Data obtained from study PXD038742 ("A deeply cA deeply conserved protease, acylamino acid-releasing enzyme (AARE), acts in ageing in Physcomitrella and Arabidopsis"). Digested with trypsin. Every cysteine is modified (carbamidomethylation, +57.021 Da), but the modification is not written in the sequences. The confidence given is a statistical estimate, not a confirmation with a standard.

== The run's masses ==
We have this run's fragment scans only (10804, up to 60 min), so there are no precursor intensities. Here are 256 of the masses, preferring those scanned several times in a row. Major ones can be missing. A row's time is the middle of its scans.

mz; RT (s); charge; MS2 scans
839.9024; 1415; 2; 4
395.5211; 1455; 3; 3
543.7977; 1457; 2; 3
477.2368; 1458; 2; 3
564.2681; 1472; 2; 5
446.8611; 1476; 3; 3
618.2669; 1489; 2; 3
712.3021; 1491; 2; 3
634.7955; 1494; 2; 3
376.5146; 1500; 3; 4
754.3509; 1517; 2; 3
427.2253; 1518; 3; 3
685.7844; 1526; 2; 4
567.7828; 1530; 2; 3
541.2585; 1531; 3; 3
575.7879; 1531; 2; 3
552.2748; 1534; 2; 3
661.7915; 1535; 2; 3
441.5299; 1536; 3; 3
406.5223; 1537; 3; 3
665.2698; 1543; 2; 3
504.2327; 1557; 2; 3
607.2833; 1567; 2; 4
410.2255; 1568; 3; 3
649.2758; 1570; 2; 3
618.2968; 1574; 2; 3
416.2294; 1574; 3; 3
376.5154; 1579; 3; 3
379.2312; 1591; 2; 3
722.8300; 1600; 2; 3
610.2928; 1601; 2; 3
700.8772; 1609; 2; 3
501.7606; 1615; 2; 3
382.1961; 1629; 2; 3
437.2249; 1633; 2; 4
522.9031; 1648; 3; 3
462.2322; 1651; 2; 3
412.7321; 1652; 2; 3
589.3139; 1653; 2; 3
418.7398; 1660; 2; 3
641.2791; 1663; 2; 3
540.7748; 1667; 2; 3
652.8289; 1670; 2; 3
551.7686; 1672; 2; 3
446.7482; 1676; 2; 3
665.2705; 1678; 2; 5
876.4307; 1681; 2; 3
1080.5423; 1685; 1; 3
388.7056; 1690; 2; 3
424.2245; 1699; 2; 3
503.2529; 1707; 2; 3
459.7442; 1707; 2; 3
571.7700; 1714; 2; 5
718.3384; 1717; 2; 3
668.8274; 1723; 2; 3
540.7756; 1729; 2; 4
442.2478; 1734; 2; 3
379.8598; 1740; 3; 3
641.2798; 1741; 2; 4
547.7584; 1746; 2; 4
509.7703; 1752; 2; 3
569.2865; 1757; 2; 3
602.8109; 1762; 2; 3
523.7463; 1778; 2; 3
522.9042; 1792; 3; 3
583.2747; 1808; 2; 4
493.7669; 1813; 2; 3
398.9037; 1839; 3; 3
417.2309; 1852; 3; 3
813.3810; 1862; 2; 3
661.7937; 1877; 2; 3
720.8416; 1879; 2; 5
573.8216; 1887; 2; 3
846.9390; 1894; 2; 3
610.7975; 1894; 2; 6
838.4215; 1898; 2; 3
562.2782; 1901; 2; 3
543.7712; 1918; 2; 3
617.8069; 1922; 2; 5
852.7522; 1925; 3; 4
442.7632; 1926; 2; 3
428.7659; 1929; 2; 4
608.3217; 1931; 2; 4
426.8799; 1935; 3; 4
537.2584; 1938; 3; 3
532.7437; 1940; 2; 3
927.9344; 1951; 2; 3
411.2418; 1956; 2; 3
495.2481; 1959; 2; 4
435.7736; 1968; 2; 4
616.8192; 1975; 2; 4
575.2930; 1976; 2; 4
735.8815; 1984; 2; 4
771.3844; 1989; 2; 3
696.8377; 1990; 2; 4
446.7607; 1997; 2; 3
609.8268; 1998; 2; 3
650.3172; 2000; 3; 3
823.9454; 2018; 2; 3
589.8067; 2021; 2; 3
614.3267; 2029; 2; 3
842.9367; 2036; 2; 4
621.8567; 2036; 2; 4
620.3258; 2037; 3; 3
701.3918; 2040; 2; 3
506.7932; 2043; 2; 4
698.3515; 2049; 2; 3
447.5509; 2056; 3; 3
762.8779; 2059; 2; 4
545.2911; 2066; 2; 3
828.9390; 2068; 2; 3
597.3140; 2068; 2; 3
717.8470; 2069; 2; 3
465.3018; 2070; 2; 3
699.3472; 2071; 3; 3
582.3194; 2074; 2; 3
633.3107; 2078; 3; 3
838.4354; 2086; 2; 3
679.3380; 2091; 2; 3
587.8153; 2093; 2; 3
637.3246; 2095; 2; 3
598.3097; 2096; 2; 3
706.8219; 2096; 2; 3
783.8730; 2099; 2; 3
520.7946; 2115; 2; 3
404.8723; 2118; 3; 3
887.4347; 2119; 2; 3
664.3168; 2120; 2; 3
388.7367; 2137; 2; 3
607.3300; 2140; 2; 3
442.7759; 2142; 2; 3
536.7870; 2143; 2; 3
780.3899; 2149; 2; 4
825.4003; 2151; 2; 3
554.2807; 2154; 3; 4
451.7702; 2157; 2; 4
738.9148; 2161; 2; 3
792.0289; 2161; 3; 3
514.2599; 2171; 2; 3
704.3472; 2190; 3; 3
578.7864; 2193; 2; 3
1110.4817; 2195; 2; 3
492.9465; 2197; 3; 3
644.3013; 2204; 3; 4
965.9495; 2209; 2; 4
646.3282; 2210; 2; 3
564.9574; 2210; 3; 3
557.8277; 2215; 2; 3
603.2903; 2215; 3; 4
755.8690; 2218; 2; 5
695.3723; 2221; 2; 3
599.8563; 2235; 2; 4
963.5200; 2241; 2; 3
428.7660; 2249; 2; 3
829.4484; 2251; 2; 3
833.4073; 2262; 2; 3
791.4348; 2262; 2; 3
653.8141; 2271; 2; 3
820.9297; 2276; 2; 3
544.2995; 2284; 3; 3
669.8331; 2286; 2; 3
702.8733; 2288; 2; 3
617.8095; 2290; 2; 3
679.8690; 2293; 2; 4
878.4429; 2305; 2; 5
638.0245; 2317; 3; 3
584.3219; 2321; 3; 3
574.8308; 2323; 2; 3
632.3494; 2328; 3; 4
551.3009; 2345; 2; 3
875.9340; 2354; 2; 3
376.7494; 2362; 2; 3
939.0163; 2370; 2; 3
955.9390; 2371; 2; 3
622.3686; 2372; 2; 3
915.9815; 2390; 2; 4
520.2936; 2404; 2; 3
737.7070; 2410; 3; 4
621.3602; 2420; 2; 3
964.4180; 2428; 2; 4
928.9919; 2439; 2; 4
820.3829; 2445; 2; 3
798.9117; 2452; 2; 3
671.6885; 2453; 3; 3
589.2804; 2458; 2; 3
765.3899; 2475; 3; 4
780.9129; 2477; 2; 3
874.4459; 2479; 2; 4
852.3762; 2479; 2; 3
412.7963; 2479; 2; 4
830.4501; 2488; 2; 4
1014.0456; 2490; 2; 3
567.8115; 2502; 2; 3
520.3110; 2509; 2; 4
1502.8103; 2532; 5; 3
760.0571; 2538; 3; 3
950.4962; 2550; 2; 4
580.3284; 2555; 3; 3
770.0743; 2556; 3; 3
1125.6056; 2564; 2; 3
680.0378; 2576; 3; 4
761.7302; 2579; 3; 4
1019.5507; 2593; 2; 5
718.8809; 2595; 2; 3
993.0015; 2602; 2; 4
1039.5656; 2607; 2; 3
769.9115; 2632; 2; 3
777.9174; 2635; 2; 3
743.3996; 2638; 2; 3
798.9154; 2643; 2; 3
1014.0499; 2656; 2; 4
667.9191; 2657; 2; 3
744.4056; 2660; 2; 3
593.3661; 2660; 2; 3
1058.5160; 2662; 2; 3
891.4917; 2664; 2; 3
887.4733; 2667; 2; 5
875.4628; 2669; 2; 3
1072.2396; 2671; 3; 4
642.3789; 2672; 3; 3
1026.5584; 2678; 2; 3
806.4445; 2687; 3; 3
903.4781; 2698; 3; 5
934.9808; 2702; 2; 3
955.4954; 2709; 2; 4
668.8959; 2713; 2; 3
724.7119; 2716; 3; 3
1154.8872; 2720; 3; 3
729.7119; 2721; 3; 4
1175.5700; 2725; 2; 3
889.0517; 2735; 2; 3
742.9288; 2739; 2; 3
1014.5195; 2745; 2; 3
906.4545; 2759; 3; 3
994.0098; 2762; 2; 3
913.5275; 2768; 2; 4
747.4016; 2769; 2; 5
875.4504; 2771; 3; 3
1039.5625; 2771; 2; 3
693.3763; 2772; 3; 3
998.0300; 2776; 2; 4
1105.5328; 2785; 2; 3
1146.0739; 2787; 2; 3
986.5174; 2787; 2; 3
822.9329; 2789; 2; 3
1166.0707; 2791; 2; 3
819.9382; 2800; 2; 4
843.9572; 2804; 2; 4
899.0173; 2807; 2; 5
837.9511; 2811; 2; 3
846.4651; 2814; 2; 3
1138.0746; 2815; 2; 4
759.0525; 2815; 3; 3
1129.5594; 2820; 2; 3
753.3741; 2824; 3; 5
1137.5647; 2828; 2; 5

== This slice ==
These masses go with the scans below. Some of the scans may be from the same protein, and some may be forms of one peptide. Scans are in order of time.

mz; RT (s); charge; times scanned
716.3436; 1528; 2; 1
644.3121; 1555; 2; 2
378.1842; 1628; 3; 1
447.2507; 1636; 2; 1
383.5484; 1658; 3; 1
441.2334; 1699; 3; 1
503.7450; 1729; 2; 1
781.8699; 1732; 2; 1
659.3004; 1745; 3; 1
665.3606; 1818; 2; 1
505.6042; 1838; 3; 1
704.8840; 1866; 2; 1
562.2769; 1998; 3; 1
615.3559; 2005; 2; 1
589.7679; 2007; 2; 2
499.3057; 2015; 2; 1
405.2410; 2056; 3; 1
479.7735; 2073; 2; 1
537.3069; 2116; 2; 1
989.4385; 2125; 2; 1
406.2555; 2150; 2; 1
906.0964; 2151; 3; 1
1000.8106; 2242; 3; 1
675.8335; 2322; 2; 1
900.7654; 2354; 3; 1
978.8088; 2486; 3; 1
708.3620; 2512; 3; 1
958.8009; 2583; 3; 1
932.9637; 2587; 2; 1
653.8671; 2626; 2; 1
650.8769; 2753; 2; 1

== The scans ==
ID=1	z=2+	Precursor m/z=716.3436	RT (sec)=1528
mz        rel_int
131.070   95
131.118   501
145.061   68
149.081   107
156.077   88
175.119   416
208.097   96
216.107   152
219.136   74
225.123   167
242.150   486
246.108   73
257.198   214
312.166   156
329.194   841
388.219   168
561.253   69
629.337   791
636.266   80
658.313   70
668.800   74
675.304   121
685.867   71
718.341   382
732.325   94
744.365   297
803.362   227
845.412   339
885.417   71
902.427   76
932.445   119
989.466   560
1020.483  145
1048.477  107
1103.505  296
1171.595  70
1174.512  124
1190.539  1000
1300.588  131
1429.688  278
Candidate: LQSNGSTDGGSVPGR 0.99
Fragment annotation:
145.061  internal GS
175.119  y1
225.123  b2-17
242.150  b2
246.108  internal GST
312.166  y3-17
329.194  y3
629.337  y7
744.365  y8
845.412  y9
932.445  y10
989.466  y11
1103.505  b12
1190.539  y13
1300.588  y14-18

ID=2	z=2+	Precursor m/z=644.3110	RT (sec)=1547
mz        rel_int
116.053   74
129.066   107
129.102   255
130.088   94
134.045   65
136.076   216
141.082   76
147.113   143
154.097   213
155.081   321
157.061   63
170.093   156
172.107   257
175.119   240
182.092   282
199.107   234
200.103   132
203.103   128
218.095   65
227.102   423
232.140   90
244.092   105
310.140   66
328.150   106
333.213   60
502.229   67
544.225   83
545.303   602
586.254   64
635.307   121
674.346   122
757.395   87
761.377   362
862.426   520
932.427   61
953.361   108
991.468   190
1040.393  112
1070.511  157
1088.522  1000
Candidate: QAPETSEPSVSR 0.99
Fragment annotation:
172.107  a2
175.119  y1
182.092  b2-18
199.107  internal PE-28
200.103  b2
227.102  internal PE
310.140  internal PET-18
328.150  internal PET
544.225  internal PETSE
545.303  y5
635.307  prec-18(2+)
674.346  y6
761.377  y7
862.426  y8
991.468  y9
1070.511  y10-18
1088.522  y10

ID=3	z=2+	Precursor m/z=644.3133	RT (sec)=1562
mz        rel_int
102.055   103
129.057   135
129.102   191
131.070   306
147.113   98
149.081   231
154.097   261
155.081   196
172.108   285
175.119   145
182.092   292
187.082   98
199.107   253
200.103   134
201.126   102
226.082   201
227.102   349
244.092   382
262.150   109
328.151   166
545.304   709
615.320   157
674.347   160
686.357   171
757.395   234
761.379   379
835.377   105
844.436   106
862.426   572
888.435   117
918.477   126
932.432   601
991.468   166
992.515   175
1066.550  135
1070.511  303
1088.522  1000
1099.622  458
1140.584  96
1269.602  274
The same precursor as scan 2 and at about the same time. Recurring here: that scan's b2, y1, y5, y6, y7, y8, y9 and y10.
Candidate: QAPETSEPSVSR 0.99
Fragment annotation:
102.055  immonium E
172.108  a2
175.119  y1
182.092  b2-18
199.107  internal PE-28
200.103  b2
227.102  internal PE
262.150  y2
328.151  internal PET
545.304  y5
674.347  y6
761.379  y7
862.426  y8
991.468  y9
1070.511  y10-18
1088.522  y10
Looks chimeric with: SGEQMAAGANPTR, charge 2, m/z 645.30; its peaks: y6 615.320, y7 686.357, y8 757.395, y9 888.435

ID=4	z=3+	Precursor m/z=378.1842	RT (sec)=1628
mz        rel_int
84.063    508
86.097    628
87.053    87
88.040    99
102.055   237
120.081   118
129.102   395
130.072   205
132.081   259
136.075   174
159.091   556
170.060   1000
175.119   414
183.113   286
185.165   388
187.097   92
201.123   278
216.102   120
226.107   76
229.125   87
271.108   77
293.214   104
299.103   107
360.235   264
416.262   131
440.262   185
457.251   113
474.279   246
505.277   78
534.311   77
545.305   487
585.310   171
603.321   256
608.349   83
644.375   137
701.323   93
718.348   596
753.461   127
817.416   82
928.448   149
Candidate: WEVDENGKR 0.99
Fragment annotation:
88.040  immonium D
102.055  immonium E
159.091  immonium W
175.119  y1
360.235  y3
457.251  y4-17
474.279  y4
585.310  y5-18
603.321  y5
701.323  y6-17
718.348  y6
817.416  y7
928.448  y8-18

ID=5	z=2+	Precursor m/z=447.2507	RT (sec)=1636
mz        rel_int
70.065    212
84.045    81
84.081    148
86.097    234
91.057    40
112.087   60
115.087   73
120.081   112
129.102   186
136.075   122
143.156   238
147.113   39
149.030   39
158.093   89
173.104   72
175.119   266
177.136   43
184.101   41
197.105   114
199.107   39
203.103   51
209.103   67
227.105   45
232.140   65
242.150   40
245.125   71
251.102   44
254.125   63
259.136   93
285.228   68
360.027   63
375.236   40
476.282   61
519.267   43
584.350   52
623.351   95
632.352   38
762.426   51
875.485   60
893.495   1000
Candidate: NTFRLSR 0.55
Fragment annotation:
86.097  immonium L/I
112.087  immonium R-17
120.081  immonium F
158.093  y1-17
175.119  y1
245.125  y2-17
375.236  y3
519.267  b4
632.352  b5
762.426  y6-17
893.495  prec

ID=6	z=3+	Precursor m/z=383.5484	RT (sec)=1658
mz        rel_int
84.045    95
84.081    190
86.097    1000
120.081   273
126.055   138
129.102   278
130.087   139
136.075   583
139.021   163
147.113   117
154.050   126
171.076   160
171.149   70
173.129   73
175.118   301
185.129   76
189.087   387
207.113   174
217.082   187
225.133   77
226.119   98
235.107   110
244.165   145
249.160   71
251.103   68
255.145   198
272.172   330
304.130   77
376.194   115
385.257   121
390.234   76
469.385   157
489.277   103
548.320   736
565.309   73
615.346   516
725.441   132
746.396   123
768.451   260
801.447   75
Candidate: IAYSVPQKDK 0.99
Fragment annotation:
84.045  immonium Q-17
84.081  immonium K-17
86.097  immonium L/I
129.102  y1-18
130.087  y1-17
136.075  immonium Y
147.113  y1
185.129  b2
390.234  y3
615.346  y5
801.447  y7

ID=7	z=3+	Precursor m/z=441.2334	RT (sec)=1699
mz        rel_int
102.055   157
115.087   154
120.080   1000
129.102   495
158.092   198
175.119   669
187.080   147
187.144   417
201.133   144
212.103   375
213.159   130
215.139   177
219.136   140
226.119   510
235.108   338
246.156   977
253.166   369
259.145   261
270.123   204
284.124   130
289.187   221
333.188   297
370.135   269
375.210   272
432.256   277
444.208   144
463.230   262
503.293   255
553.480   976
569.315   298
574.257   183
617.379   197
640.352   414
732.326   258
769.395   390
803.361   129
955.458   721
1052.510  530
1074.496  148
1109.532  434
Candidate: VIGPGEEAHVGTR 0.99
Fragment annotation:
102.055  immonium E
158.092  y1-17
175.119  y1
212.103  internal GPG
213.159  b2
284.124  internal PGE
333.188  y3
432.256  y4
569.315  y5
640.352  y6
769.395  y7
955.458  y9
1052.510  y10
1109.532  y11

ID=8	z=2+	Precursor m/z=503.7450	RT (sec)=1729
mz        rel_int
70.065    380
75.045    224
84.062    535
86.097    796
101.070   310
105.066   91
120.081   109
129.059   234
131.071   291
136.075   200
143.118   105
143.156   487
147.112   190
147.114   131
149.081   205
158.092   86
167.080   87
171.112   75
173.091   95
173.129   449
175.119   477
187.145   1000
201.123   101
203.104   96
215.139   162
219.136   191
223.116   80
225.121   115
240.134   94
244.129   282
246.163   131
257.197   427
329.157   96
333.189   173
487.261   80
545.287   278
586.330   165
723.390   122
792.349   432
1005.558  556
Candidate: TISCPICR 0.50
Fragment annotation:
70.065  immonium P
86.097  immonium L/I
158.092  y1-17
175.119  y1
187.145  a2
215.139  b2
545.287  y4
792.349  y6

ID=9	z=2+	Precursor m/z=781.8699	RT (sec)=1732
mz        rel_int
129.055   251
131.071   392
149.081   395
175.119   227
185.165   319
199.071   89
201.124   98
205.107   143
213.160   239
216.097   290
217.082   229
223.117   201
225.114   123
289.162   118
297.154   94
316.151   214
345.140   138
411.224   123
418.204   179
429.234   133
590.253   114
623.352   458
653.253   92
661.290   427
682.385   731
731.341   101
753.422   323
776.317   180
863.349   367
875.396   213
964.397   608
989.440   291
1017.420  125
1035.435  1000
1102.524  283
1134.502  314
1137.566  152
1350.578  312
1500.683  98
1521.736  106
Candidate: VLSEVATSDAGDENR 0.99
Fragment annotation:
175.119  y1
185.165  a2
199.071  internal SE-18
201.124  internal LS
213.160  b2
217.082  internal SE
289.162  y2
316.151  internal SEV
411.224  b4-18
418.204  y3
429.234  b4
590.253  y5
661.290  y6
776.317  y7
863.349  y8
964.397  y9
1017.420  y10-18
1035.435  y10
1134.502  y11
1350.578  y13

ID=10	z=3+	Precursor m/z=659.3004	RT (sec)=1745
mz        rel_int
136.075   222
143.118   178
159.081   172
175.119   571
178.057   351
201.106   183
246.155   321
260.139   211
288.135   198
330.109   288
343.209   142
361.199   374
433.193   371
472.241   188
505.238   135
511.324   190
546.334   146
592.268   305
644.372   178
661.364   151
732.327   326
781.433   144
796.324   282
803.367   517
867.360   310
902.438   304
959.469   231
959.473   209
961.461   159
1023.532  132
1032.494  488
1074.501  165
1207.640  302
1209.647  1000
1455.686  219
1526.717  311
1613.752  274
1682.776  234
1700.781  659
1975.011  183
Candidate: CQNCGAYVNQHSTIAPR 0.90
Fragment annotation:
136.075  immonium Y
175.119  y1
343.209  y3
644.372  y6
781.433  y7
1023.532  y9

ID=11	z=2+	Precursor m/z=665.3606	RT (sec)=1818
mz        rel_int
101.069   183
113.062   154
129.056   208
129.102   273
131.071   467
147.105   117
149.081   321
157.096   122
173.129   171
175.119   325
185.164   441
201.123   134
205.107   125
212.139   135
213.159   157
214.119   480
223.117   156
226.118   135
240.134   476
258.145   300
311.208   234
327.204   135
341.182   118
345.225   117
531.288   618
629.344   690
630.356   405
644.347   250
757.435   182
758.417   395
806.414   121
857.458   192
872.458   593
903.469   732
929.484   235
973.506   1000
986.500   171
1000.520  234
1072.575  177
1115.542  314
Candidate: VGTVTNQVGEAVR 0.99
Fragment annotation:
129.102  a2
157.096  b2
173.129  internal TV-28
175.119  y1
201.123  internal TV
240.134  b3-18
258.145  b3
345.225  y3
531.288  y5
630.356  y6
758.417  y7
872.458  y8
973.506  y9
1072.575  y10

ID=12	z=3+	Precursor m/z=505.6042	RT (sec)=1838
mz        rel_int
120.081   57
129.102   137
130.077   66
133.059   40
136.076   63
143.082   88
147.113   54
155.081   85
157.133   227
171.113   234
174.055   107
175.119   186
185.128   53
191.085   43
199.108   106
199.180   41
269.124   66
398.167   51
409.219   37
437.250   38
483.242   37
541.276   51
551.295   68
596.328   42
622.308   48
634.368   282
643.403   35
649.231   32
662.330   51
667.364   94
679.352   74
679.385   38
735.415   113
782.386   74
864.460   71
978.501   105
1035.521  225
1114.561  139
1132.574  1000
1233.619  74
Candidate: ALPTPGNETPKAYR 0.99
Fragment annotation:
136.076  immonium Y
155.081  internal PG
157.133  a2
171.113  internal PT-28
175.119  y1
185.128  b2
199.108  internal PT
269.124  internal PGN
398.167  internal PGNE
409.219  y3
634.368  y5
662.330  b13-17(2+)
735.415  y6
864.460  y7
1035.521  y9
1114.561  y10-18
1132.574  y10
1233.619  y11

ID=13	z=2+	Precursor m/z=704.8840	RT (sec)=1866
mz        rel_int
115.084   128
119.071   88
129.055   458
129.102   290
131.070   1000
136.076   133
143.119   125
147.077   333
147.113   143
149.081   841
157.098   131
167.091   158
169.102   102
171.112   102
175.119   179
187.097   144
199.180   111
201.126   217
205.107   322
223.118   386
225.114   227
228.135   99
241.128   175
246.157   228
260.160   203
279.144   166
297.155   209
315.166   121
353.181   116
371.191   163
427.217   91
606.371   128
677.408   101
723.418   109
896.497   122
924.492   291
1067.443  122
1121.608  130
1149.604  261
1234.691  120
Candidate: LLQRPDNSPQLQ 0.90
Fragment annotation:
147.077  y1
199.180  a2
260.160  y2
371.191  y3-17
723.418  b6
896.497  a8
924.492  b8
1121.608  a10
1149.604  b10

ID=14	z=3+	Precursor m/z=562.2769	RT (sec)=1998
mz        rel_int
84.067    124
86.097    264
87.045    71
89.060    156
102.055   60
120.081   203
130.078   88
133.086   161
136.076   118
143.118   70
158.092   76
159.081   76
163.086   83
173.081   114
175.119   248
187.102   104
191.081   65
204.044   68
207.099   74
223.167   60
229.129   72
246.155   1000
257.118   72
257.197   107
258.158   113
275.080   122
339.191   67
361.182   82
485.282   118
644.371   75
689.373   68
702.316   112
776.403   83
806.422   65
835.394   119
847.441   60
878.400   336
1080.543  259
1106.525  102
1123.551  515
Candidate: no peptide assigned

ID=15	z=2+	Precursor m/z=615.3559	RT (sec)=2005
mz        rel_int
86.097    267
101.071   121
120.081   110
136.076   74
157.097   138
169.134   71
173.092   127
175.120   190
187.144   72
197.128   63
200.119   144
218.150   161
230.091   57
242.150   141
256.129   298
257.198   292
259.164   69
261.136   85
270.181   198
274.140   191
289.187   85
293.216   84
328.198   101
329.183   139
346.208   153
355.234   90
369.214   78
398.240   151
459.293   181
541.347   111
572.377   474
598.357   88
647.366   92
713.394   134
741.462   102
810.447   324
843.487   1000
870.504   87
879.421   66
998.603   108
Candidate: TATIPVALCKR 0.99
Fragment annotation:
86.097  immonium L/I
173.092  b2
175.120  y1
256.129  b3-18
274.140  b3
369.214  b4-18
647.366  y5
843.487  y7

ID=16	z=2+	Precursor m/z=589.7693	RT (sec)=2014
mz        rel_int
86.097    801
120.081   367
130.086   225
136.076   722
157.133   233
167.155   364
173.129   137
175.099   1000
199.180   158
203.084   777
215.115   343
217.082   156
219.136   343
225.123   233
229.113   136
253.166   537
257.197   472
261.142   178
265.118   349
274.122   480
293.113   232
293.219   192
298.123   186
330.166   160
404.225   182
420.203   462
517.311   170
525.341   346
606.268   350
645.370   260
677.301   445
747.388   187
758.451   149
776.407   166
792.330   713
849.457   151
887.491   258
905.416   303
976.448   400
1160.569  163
Candidate: AMALDAADMGGR 0.99
Fragment annotation:
86.097  immonium L/I
203.084  b2
215.115  y2-17
274.122  b3
420.203  y4
606.268  y6
677.301  y7
792.330  y8
905.416  y9
976.448  y10

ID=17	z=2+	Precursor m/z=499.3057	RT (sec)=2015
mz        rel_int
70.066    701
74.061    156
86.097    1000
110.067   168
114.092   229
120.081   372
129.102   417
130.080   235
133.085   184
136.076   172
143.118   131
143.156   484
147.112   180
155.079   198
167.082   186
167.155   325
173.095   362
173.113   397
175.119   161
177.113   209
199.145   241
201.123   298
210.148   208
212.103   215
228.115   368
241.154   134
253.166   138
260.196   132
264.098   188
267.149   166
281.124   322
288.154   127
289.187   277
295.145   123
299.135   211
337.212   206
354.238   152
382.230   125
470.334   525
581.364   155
Candidate: ATNIQPLLK 0.99
Fragment annotation:
70.066  immonium P
74.061  immonium T
86.097  immonium L/I
129.102  y1-18
147.112  y1
155.079  b2-18
173.095  b2
260.196  y2
470.334  y4
581.364  y5-17

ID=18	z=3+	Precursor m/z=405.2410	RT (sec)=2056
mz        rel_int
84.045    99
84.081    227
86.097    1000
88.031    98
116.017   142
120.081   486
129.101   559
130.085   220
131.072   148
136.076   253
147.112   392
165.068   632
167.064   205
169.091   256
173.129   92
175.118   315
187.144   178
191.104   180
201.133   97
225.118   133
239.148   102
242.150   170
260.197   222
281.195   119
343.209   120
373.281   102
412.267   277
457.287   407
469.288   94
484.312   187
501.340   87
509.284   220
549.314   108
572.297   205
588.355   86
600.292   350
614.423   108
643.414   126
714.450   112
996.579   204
Candidate: VRSPCIQIIK 0.99
Fragment annotation:
84.045  immonium Q-17
84.081  immonium K-17
86.097  immonium L/I
120.081  b2-17(2+)
129.101  y1-18
130.085  y1-17
147.112  y1
187.144  y3(2+)
239.148  b2-17
242.150  internal IQ
260.197  y2
343.209  b3
373.281  y3
484.312  y4-17
501.340  y4
549.314  y9-17(2+)
572.297  a5
600.292  b5
614.423  y5

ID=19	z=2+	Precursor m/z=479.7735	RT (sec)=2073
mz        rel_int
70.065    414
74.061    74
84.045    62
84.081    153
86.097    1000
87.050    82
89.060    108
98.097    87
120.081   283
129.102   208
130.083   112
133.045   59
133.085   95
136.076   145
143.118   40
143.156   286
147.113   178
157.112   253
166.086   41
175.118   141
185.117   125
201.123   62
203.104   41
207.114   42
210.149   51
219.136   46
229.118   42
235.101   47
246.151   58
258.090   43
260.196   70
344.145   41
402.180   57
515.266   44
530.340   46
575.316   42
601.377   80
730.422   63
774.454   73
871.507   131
Candidate: SPCIQIIK 0.98
Fragment annotation:
70.065  immonium P
84.045  immonium Q-17
84.081  immonium K-17
86.097  immonium L/I
129.102  y1-18
133.045  immonium C(cam)
147.113  y1
260.196  y2
402.180  internal CIQ
515.266  internal CIQI
774.454  y6
871.507  y7

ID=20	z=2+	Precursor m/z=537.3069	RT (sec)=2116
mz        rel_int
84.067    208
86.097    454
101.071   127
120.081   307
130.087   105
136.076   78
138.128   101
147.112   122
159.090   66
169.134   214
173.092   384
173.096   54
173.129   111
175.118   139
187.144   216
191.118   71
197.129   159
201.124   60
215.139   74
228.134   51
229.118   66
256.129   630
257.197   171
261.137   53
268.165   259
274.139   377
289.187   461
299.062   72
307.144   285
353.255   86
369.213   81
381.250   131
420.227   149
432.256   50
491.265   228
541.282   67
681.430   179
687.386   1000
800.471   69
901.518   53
Relative to scan 15, this peptide measures about 156.10 Da lighter. Recurring here: scan 15's b2 and b3. Moved by the same mass: scan 15's y5 to 491.265 (y4 here), y7 to 687.386 (y6 here).
Candidate: TATIPVALCK 0.99
Fragment annotation:
86.097  immonium L/I
130.087  y1-17
147.112  y1
169.134  internal PV-28
173.092  b2
187.144  internal TI-28
197.129  internal PV
215.139  internal TI
256.129  b3-18
268.165  internal PVA
274.139  b3
307.144  y2
369.213  b4-18
381.250  internal IPVA
420.227  y3
491.265  y4
541.282  internal PVALC
687.386  y6
800.471  y7
901.518  y8

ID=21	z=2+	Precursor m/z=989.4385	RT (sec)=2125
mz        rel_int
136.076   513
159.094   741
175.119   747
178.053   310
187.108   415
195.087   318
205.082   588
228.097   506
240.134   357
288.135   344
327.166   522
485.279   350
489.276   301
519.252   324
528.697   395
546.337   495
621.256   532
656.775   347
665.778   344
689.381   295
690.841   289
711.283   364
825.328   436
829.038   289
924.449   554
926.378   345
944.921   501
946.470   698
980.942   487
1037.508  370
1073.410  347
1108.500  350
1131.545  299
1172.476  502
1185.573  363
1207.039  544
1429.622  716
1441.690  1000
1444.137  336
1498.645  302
Candidate: GHGECGLNTM[+15.9949]VSAVSASVDA 0.98
Fragment annotation:
195.087  b2
205.082  y2
528.697  b10-17(2+)
621.256  b12-18(2+)
656.775  b13-18(2+)
665.778  b13(2+)
711.283  b7
825.328  b8
926.378  b9
944.921  b19(2+)
1073.410  b10
1172.476  b11
1429.622  b14
1498.645  b15-18

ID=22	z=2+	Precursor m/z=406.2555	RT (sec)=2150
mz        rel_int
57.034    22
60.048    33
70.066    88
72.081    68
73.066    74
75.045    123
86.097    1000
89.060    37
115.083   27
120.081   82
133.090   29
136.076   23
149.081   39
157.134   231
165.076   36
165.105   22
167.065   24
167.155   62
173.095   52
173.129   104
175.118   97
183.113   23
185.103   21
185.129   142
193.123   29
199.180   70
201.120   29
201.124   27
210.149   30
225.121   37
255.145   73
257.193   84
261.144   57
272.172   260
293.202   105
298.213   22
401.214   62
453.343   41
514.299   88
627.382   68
Candidate: LALLEPR 0.99
Fragment annotation:
70.066  immonium P
86.097  immonium L/I
157.134  a2
175.118  y1
185.129  b2
255.145  y2-17
272.172  y2
298.213  b3
401.214  y3
514.299  y4
627.382  y5

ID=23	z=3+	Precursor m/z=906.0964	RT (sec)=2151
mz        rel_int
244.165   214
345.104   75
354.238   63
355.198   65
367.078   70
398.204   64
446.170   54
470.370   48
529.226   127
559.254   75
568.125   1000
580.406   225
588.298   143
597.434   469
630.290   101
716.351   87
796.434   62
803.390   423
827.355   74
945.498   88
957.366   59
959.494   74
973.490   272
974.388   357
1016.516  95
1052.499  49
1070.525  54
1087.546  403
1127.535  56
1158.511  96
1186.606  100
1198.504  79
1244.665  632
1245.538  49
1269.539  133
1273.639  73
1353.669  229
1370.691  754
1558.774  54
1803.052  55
Candidate: ALNDDPSNM[+15.9949]LASTPSVNGLSQSQEPK 0.99
Fragment annotation:
244.165  y2
345.104  internal NDD
355.198  y3-18
398.204  internal PSVN
446.170  internal PSNM[+15.9949]
529.226  b5
559.254  internal PSNM[+15.9949]L
588.298  y5
630.290  internal PSNM[+15.9949]LA
716.351  y6
803.390  y7
827.355  b8
957.366  b9-17
973.490  y9
974.388  b9
1087.546  y10
1158.511  b11
1186.606  y11
1245.538  b12
1273.639  y12
1353.669  y13-17
1370.691  y13
1558.774  y15

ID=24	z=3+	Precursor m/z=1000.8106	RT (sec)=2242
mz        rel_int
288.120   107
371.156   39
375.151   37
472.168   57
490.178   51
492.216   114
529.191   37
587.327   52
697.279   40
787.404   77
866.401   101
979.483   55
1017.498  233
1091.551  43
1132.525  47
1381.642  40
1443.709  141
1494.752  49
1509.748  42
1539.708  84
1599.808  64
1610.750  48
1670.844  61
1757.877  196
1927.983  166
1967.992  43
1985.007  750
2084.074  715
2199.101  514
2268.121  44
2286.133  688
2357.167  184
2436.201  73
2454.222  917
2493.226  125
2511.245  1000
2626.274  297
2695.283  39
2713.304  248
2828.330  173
Candidate: TADSDGPASDVGGLSARPTLDTEAENGLAGR 0.99
Fragment annotation:
288.120  b3
371.156  internal PASD
375.151  b4
472.168  b5-18
490.178  b5
529.191  b6-18
587.327  y6
697.279  b8-18
787.404  y8
1017.498  y10
1091.551  y22-17(2+)
1132.525  y11
1443.709  y14
1539.708  b17-18
1599.808  y15
1670.844  y16
1757.877  y17
1927.983  y19
1967.992  y20-17
1985.007  y20
2084.074  y21
2199.101  y22
2268.121  y23-18
2286.133  y23
2357.167  y24
2436.201  y25-18
2454.222  y25
2493.226  y26-18
2511.245  y26
2626.274  y27
2695.283  y28-18
2713.304  y28
2828.330  y29

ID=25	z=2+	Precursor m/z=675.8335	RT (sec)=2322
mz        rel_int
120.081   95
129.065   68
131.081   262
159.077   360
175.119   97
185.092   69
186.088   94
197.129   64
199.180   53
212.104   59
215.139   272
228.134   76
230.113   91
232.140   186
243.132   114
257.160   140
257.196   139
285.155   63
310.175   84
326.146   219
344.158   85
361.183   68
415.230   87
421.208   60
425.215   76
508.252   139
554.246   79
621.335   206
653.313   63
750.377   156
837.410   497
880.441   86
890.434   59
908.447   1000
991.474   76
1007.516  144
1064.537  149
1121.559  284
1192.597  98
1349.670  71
Candidate: SAAGGVASELFEGR 0.99
Fragment annotation:
120.081  immonium F
129.065  internal AG
131.081  a2
159.077  b2
175.119  y1
186.088  internal AGG
212.104  b3-18
215.139  internal EL-28
228.134  internal GVA
230.113  b3
232.140  y2
243.132  internal EL
285.155  internal AGGV
326.146  b5-18
344.158  b5
361.183  y3
425.215  b6-18
508.252  y4
621.335  y5
750.377  y6
837.410  y7
890.434  y8-18
908.447  y8
1007.516  y9
1064.537  y10
1121.559  y11
1192.597  y12

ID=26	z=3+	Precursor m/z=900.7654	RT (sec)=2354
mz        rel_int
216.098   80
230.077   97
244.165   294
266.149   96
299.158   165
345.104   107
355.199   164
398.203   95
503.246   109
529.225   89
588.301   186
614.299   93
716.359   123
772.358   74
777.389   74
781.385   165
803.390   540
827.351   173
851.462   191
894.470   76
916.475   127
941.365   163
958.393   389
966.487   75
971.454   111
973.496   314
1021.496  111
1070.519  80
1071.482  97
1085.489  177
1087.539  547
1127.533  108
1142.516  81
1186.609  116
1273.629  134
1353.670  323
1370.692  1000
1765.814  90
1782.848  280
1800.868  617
Relative to scan 23, this peptide measures about 15.99 Da lighter. Recurring here: that scan's y5, y6, y7, y9, y10, y11, y12 and y13. Shifted by that mass: scan 23's b9 to 958.393, b11 to 1142.516.
Candidate: ALNDDPSNMLASTPSVNGLSQSQEPK 0.99
Fragment annotation:
216.098  internal SQ
230.077  internal ND
244.165  y2
345.104  internal NDD
355.199  y3-18
398.203  internal PSVN
529.225  b5
588.301  y5
614.299  internal PSNMLA
716.359  y6
803.390  y7
827.351  b8
916.475  y8
941.365  b9-17
958.393  b9
973.496  y9
1070.519  y10-17
1071.482  b10
1087.539  y10
1142.516  b11
1186.609  y11
1273.629  y12
1353.670  y13-17
1370.692  y13

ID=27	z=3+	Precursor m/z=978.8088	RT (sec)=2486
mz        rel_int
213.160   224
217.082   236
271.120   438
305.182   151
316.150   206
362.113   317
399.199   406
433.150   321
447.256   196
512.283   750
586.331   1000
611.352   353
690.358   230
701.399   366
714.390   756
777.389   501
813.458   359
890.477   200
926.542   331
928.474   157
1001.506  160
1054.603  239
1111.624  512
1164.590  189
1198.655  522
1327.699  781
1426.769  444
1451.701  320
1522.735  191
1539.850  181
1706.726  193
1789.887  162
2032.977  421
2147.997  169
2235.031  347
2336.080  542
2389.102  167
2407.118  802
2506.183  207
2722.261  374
Compared with scan 9, the neutral mass is about 1371.68 Da heavier. Shared peaks include that scan's b2. Shifted by that mass: scan 9's y3 to 1789.887 (y15 here), y6 to 2032.977 (y18 here), y7 to 2147.997 (y19 here), y8 to 2235.031 (y20 here), y9 to 2336.080 (y21 here).
Candidate: VLSEVATSDAGDENRIFEGNEPWLASK 0.90
Fragment annotation:
213.160  b2
305.182  y3
316.150  internal SEV
586.331  y5-18
701.399  y6
1001.506  y9
1789.887  y15
2032.977  y18
2147.997  y19
2235.031  y20
2336.080  y21
2389.102  y22-18
2407.118  y22
2506.183  y23
2722.261  y25

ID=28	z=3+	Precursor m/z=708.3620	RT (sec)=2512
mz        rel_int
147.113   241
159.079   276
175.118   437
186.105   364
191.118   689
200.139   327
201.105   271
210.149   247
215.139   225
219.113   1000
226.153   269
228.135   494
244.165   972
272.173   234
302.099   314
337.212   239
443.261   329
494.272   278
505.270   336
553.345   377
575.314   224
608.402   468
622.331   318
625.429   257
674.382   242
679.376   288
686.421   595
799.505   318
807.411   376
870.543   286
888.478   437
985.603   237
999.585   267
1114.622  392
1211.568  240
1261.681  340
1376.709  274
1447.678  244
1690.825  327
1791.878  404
Candidate: FAITGADADFDEALGSGKIPK 0.99
Fragment annotation:
147.113  y1
191.118  a2
201.105  b2-18
215.139  internal IT
219.113  b2
244.165  y2
302.099  internal DAD
686.421  y7
799.505  y8
870.543  y9
999.585  y10
1114.622  y11
1261.681  y12
1376.709  y13
1690.825  y17
1791.878  y18

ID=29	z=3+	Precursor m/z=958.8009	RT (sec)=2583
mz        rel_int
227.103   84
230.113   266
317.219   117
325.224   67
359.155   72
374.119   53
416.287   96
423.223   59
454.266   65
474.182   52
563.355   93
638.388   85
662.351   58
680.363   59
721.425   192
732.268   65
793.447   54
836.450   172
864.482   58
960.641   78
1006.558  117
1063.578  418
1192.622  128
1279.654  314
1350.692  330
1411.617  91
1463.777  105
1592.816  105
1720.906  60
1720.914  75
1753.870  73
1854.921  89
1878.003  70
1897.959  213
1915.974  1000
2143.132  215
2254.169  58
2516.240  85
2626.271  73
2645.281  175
Candidate: TQEDEEPEPVKEIASEGGLDSAFVGLK 0.99
Fragment annotation:
227.103  internal EP
230.113  b2
317.219  y3
325.224  internal PVK
359.155  b3
374.119  internal EDE
416.287  y4
423.223  internal PEPV
454.266  internal EPVK
474.182  b4
563.355  y5
638.388  internal PVKEIA
680.363  internal PEPVKE
721.425  y7
732.268  b6
836.450  y8
1006.558  y10
1063.578  y11
1192.622  y12
1279.654  y13
1350.692  y14
1411.617  b12
1463.777  y15
1592.816  y16
1720.914  y17
2143.132  y21
2254.169  y22-18
2516.240  y24
2645.281  y25

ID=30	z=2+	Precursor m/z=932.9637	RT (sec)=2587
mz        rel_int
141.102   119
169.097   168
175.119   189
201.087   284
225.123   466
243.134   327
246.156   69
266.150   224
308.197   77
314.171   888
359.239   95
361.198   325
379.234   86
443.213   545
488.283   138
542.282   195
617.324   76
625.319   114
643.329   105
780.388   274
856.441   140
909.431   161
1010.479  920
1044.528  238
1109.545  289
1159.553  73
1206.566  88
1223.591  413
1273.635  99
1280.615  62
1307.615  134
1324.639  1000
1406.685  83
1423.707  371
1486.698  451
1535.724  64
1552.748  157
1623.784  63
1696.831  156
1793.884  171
Candidate: APPLPTEDLPPNFDWR 0.99
Fragment annotation:
141.102  a2
169.097  b2
175.119  y1
266.150  b3
308.197  internal PPL
361.198  y2
379.234  b4
1044.528  y8
1159.553  y9
1486.698  y12
1696.831  y14
1793.884  y15

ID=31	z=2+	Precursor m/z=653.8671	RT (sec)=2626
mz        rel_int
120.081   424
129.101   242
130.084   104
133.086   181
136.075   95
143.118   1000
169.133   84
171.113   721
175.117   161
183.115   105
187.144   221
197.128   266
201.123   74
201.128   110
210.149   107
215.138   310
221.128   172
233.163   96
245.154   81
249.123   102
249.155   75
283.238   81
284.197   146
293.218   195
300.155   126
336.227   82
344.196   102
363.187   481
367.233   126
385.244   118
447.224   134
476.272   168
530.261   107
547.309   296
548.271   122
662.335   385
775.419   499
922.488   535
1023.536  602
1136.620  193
Candidate: AVITFLDAISEK 0.99
Fragment annotation:
120.081  immonium F
129.101  y1-18
130.084  y1-17
143.118  a2
171.113  b2
183.115  internal IS-18
187.144  internal IT-28
197.128  internal IT-18
201.123  internal IS
215.138  internal IT
221.128  internal TF-28
249.123  internal TF
284.197  b3
300.155  internal LDA
363.187  y3
367.233  b4-18
385.244  b4
447.224  internal FLDA
476.272  y4
547.309  y5
662.335  y6
775.419  y7
922.488  y8
1023.536  y9
1136.620  y10

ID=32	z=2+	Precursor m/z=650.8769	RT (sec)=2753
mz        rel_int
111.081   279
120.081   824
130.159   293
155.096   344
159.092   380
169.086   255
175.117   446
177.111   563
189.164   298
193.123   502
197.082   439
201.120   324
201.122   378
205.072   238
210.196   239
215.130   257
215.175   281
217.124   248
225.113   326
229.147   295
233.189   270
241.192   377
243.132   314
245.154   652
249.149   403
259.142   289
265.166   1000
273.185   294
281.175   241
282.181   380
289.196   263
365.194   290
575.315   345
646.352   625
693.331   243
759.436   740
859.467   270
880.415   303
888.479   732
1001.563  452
Candidate: LSVLEIAAELSR 0.99
Fragment annotation:
175.117  y1
201.122  b2
282.181  b3-18
575.315  y5
646.352  y6
759.436  y7
888.479  y8
1001.563  y9

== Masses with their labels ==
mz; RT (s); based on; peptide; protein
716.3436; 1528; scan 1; LQSNGSTDGGSVPGR; RNA cytidine acetyltransferase (A0A2K1KKE7)
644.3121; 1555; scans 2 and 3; QAPETSEPSVSR; Dihydrolipoamide acetyltransferase component of pyruvate dehydrogenase complex (A0A2K1K9P5)
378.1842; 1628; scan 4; WEVDENGKR; Uncharacterized protein (A0A2K1JG18)
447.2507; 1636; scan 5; NTFRLSR (uncertain); -
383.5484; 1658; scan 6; IAYSVPQKDK; Uncharacterized protein (A0A2K1JG18)
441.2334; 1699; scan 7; VIGPGEEAHVGTR; Protein transport protein SEC23 (A0A2K1IG34)
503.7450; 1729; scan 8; TISCPICR (only a guess); RING-type domain-containing protein (A0A2K1IFJ9), if the peptide is right
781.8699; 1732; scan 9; VLSEVATSDAGDENR; Uncharacterized protein (A0A2K1JG18)
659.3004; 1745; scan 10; CQNCGAYVNQHSTIAPR; Protein transport protein SEC23 (A0A2K1IG34)
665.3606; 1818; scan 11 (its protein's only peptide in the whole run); VGTVTNQVGEAVR; Ribosomal protein (A0A2K1IV21) (rests on one peptide)
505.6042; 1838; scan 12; ALPTPGNETPKAYR; 60S ribosomal protein L18a (A0A2K1IVA2)
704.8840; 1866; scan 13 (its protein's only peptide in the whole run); LLQRPDNSPQLQ; BHLH domain-containing protein (A0A2K1KTX7) (rests on one peptide)
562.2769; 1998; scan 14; no label; -
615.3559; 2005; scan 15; TATIPVALCKR; 60S ribosomal protein L18a (A0A2K1IVA2)
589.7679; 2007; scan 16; AMALDAADMGGR; Uncharacterized protein (A0A2K1JG18)
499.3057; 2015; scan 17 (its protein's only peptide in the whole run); ATNIQPLLK; NADP-dependent oxidoreductase domain-containing protein (A0A2K1JC75) (rests on one peptide)
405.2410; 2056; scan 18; VRSPCIQIIK; 60S ribosomal protein L18a (A0A2K1IVA2)
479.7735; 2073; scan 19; SPCIQIIK; 60S ribosomal protein L18a (A0A2K1IVA2)
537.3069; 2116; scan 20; TATIPVALCK; 60S ribosomal protein L18a (A0A2K1IVA2)
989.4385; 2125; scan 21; GHGECGLNTM[+15.9949]VSAVSASVDA; Uncharacterized protein (A9S6L4)
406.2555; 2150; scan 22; LALLEPR; RING-type domain-containing protein (A0A2K1IFJ9)
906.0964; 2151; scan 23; ALNDDPSNM[+15.9949]LASTPSVNGLSQSQEPK; Uncharacterized protein (A0A2K1JG18)
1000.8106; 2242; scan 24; TADSDGPASDVGGLSARPTLDTEAENGLAGR; Uncharacterized protein (A0A2K1JG18)
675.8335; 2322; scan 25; SAAGGVASELFEGR; Uncharacterized protein (A0A2K1JG18)
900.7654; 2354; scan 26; ALNDDPSNMLASTPSVNGLSQSQEPK; Uncharacterized protein (A0A2K1JG18)
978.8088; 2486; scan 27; VLSEVATSDAGDENRIFEGNEPWLASK; Uncharacterized protein (A0A2K1JG18)
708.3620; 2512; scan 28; FAITGADADFDEALGSGKIPK; RNA cytidine acetyltransferase (A0A2K1KKE7)
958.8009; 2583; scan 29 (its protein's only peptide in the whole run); TQEDEEPEPVKEIASEGGLDSAFVGLK; Eukaryotic translation initiation factor 2 subunit beta (A9TPF7) (rests on one peptide)
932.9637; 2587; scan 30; APPLPTEDLPPNFDWR; Uncharacterized protein (A9S6L4)
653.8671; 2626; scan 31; AVITFLDAISEK; RNA cytidine acetyltransferase (A0A2K1KKE7)
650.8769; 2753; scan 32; LSVLEIAAELSR; Dihydrolipoamide acetyltransferase component of pyruvate dehydrogenase complex (A0A2K1K9P5)

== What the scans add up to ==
- Scans 1, 28 and 31: 3 peptides of RNA cytidine acetyltransferase (LOC112282739, A0A2K1KKE7, Physcomitrium patens). These scans cover residues 262-273, 437-451 and 973-993 of its 1037 residues.
- Scans 2, 3 and 32: 2 peptides of Dihydrolipoamide acetyltransferase component of pyruvate dehydrogenase complex (LOC112284286, A0A2K1K9P5, Physcomitrium patens). These scans cover residues 289-300 and 433-444 of its 553 residues.
- Scans 4, 6, 9, 16, 23, 24, 25, 26 and 27: 8 peptides of Uncharacterized protein (LOC112291648, A0A2K1JG18, Physcomitrium patens). These scans cover residues 60-90, 126-139, 154-162, 168-193, 201-227, 327-338 and 440-449 of its 483 residues.
- Scans 7 and 10: 2 peptides of Protein transport protein SEC23 (LOC112276522, A0A2K1IG34, Physcomitrium patens). These scans cover residues 261-277 and 600-612 of its 934 residues.
- Scans 12, 15, 18, 19 and 20: 5 peptides of 60S ribosomal protein L18a (LOC112273691, A0A2K1IVA2, Physcomitrium patens). These scans cover residues 14-27 and 117-137 of its 177 residues.
- Scans 21 and 30: 2 peptides of Uncharacterized protein (LOC112290341, A9S6L4, Physcomitrium patens). These scans cover residues 131-146 and 350-369 of its 369 residues.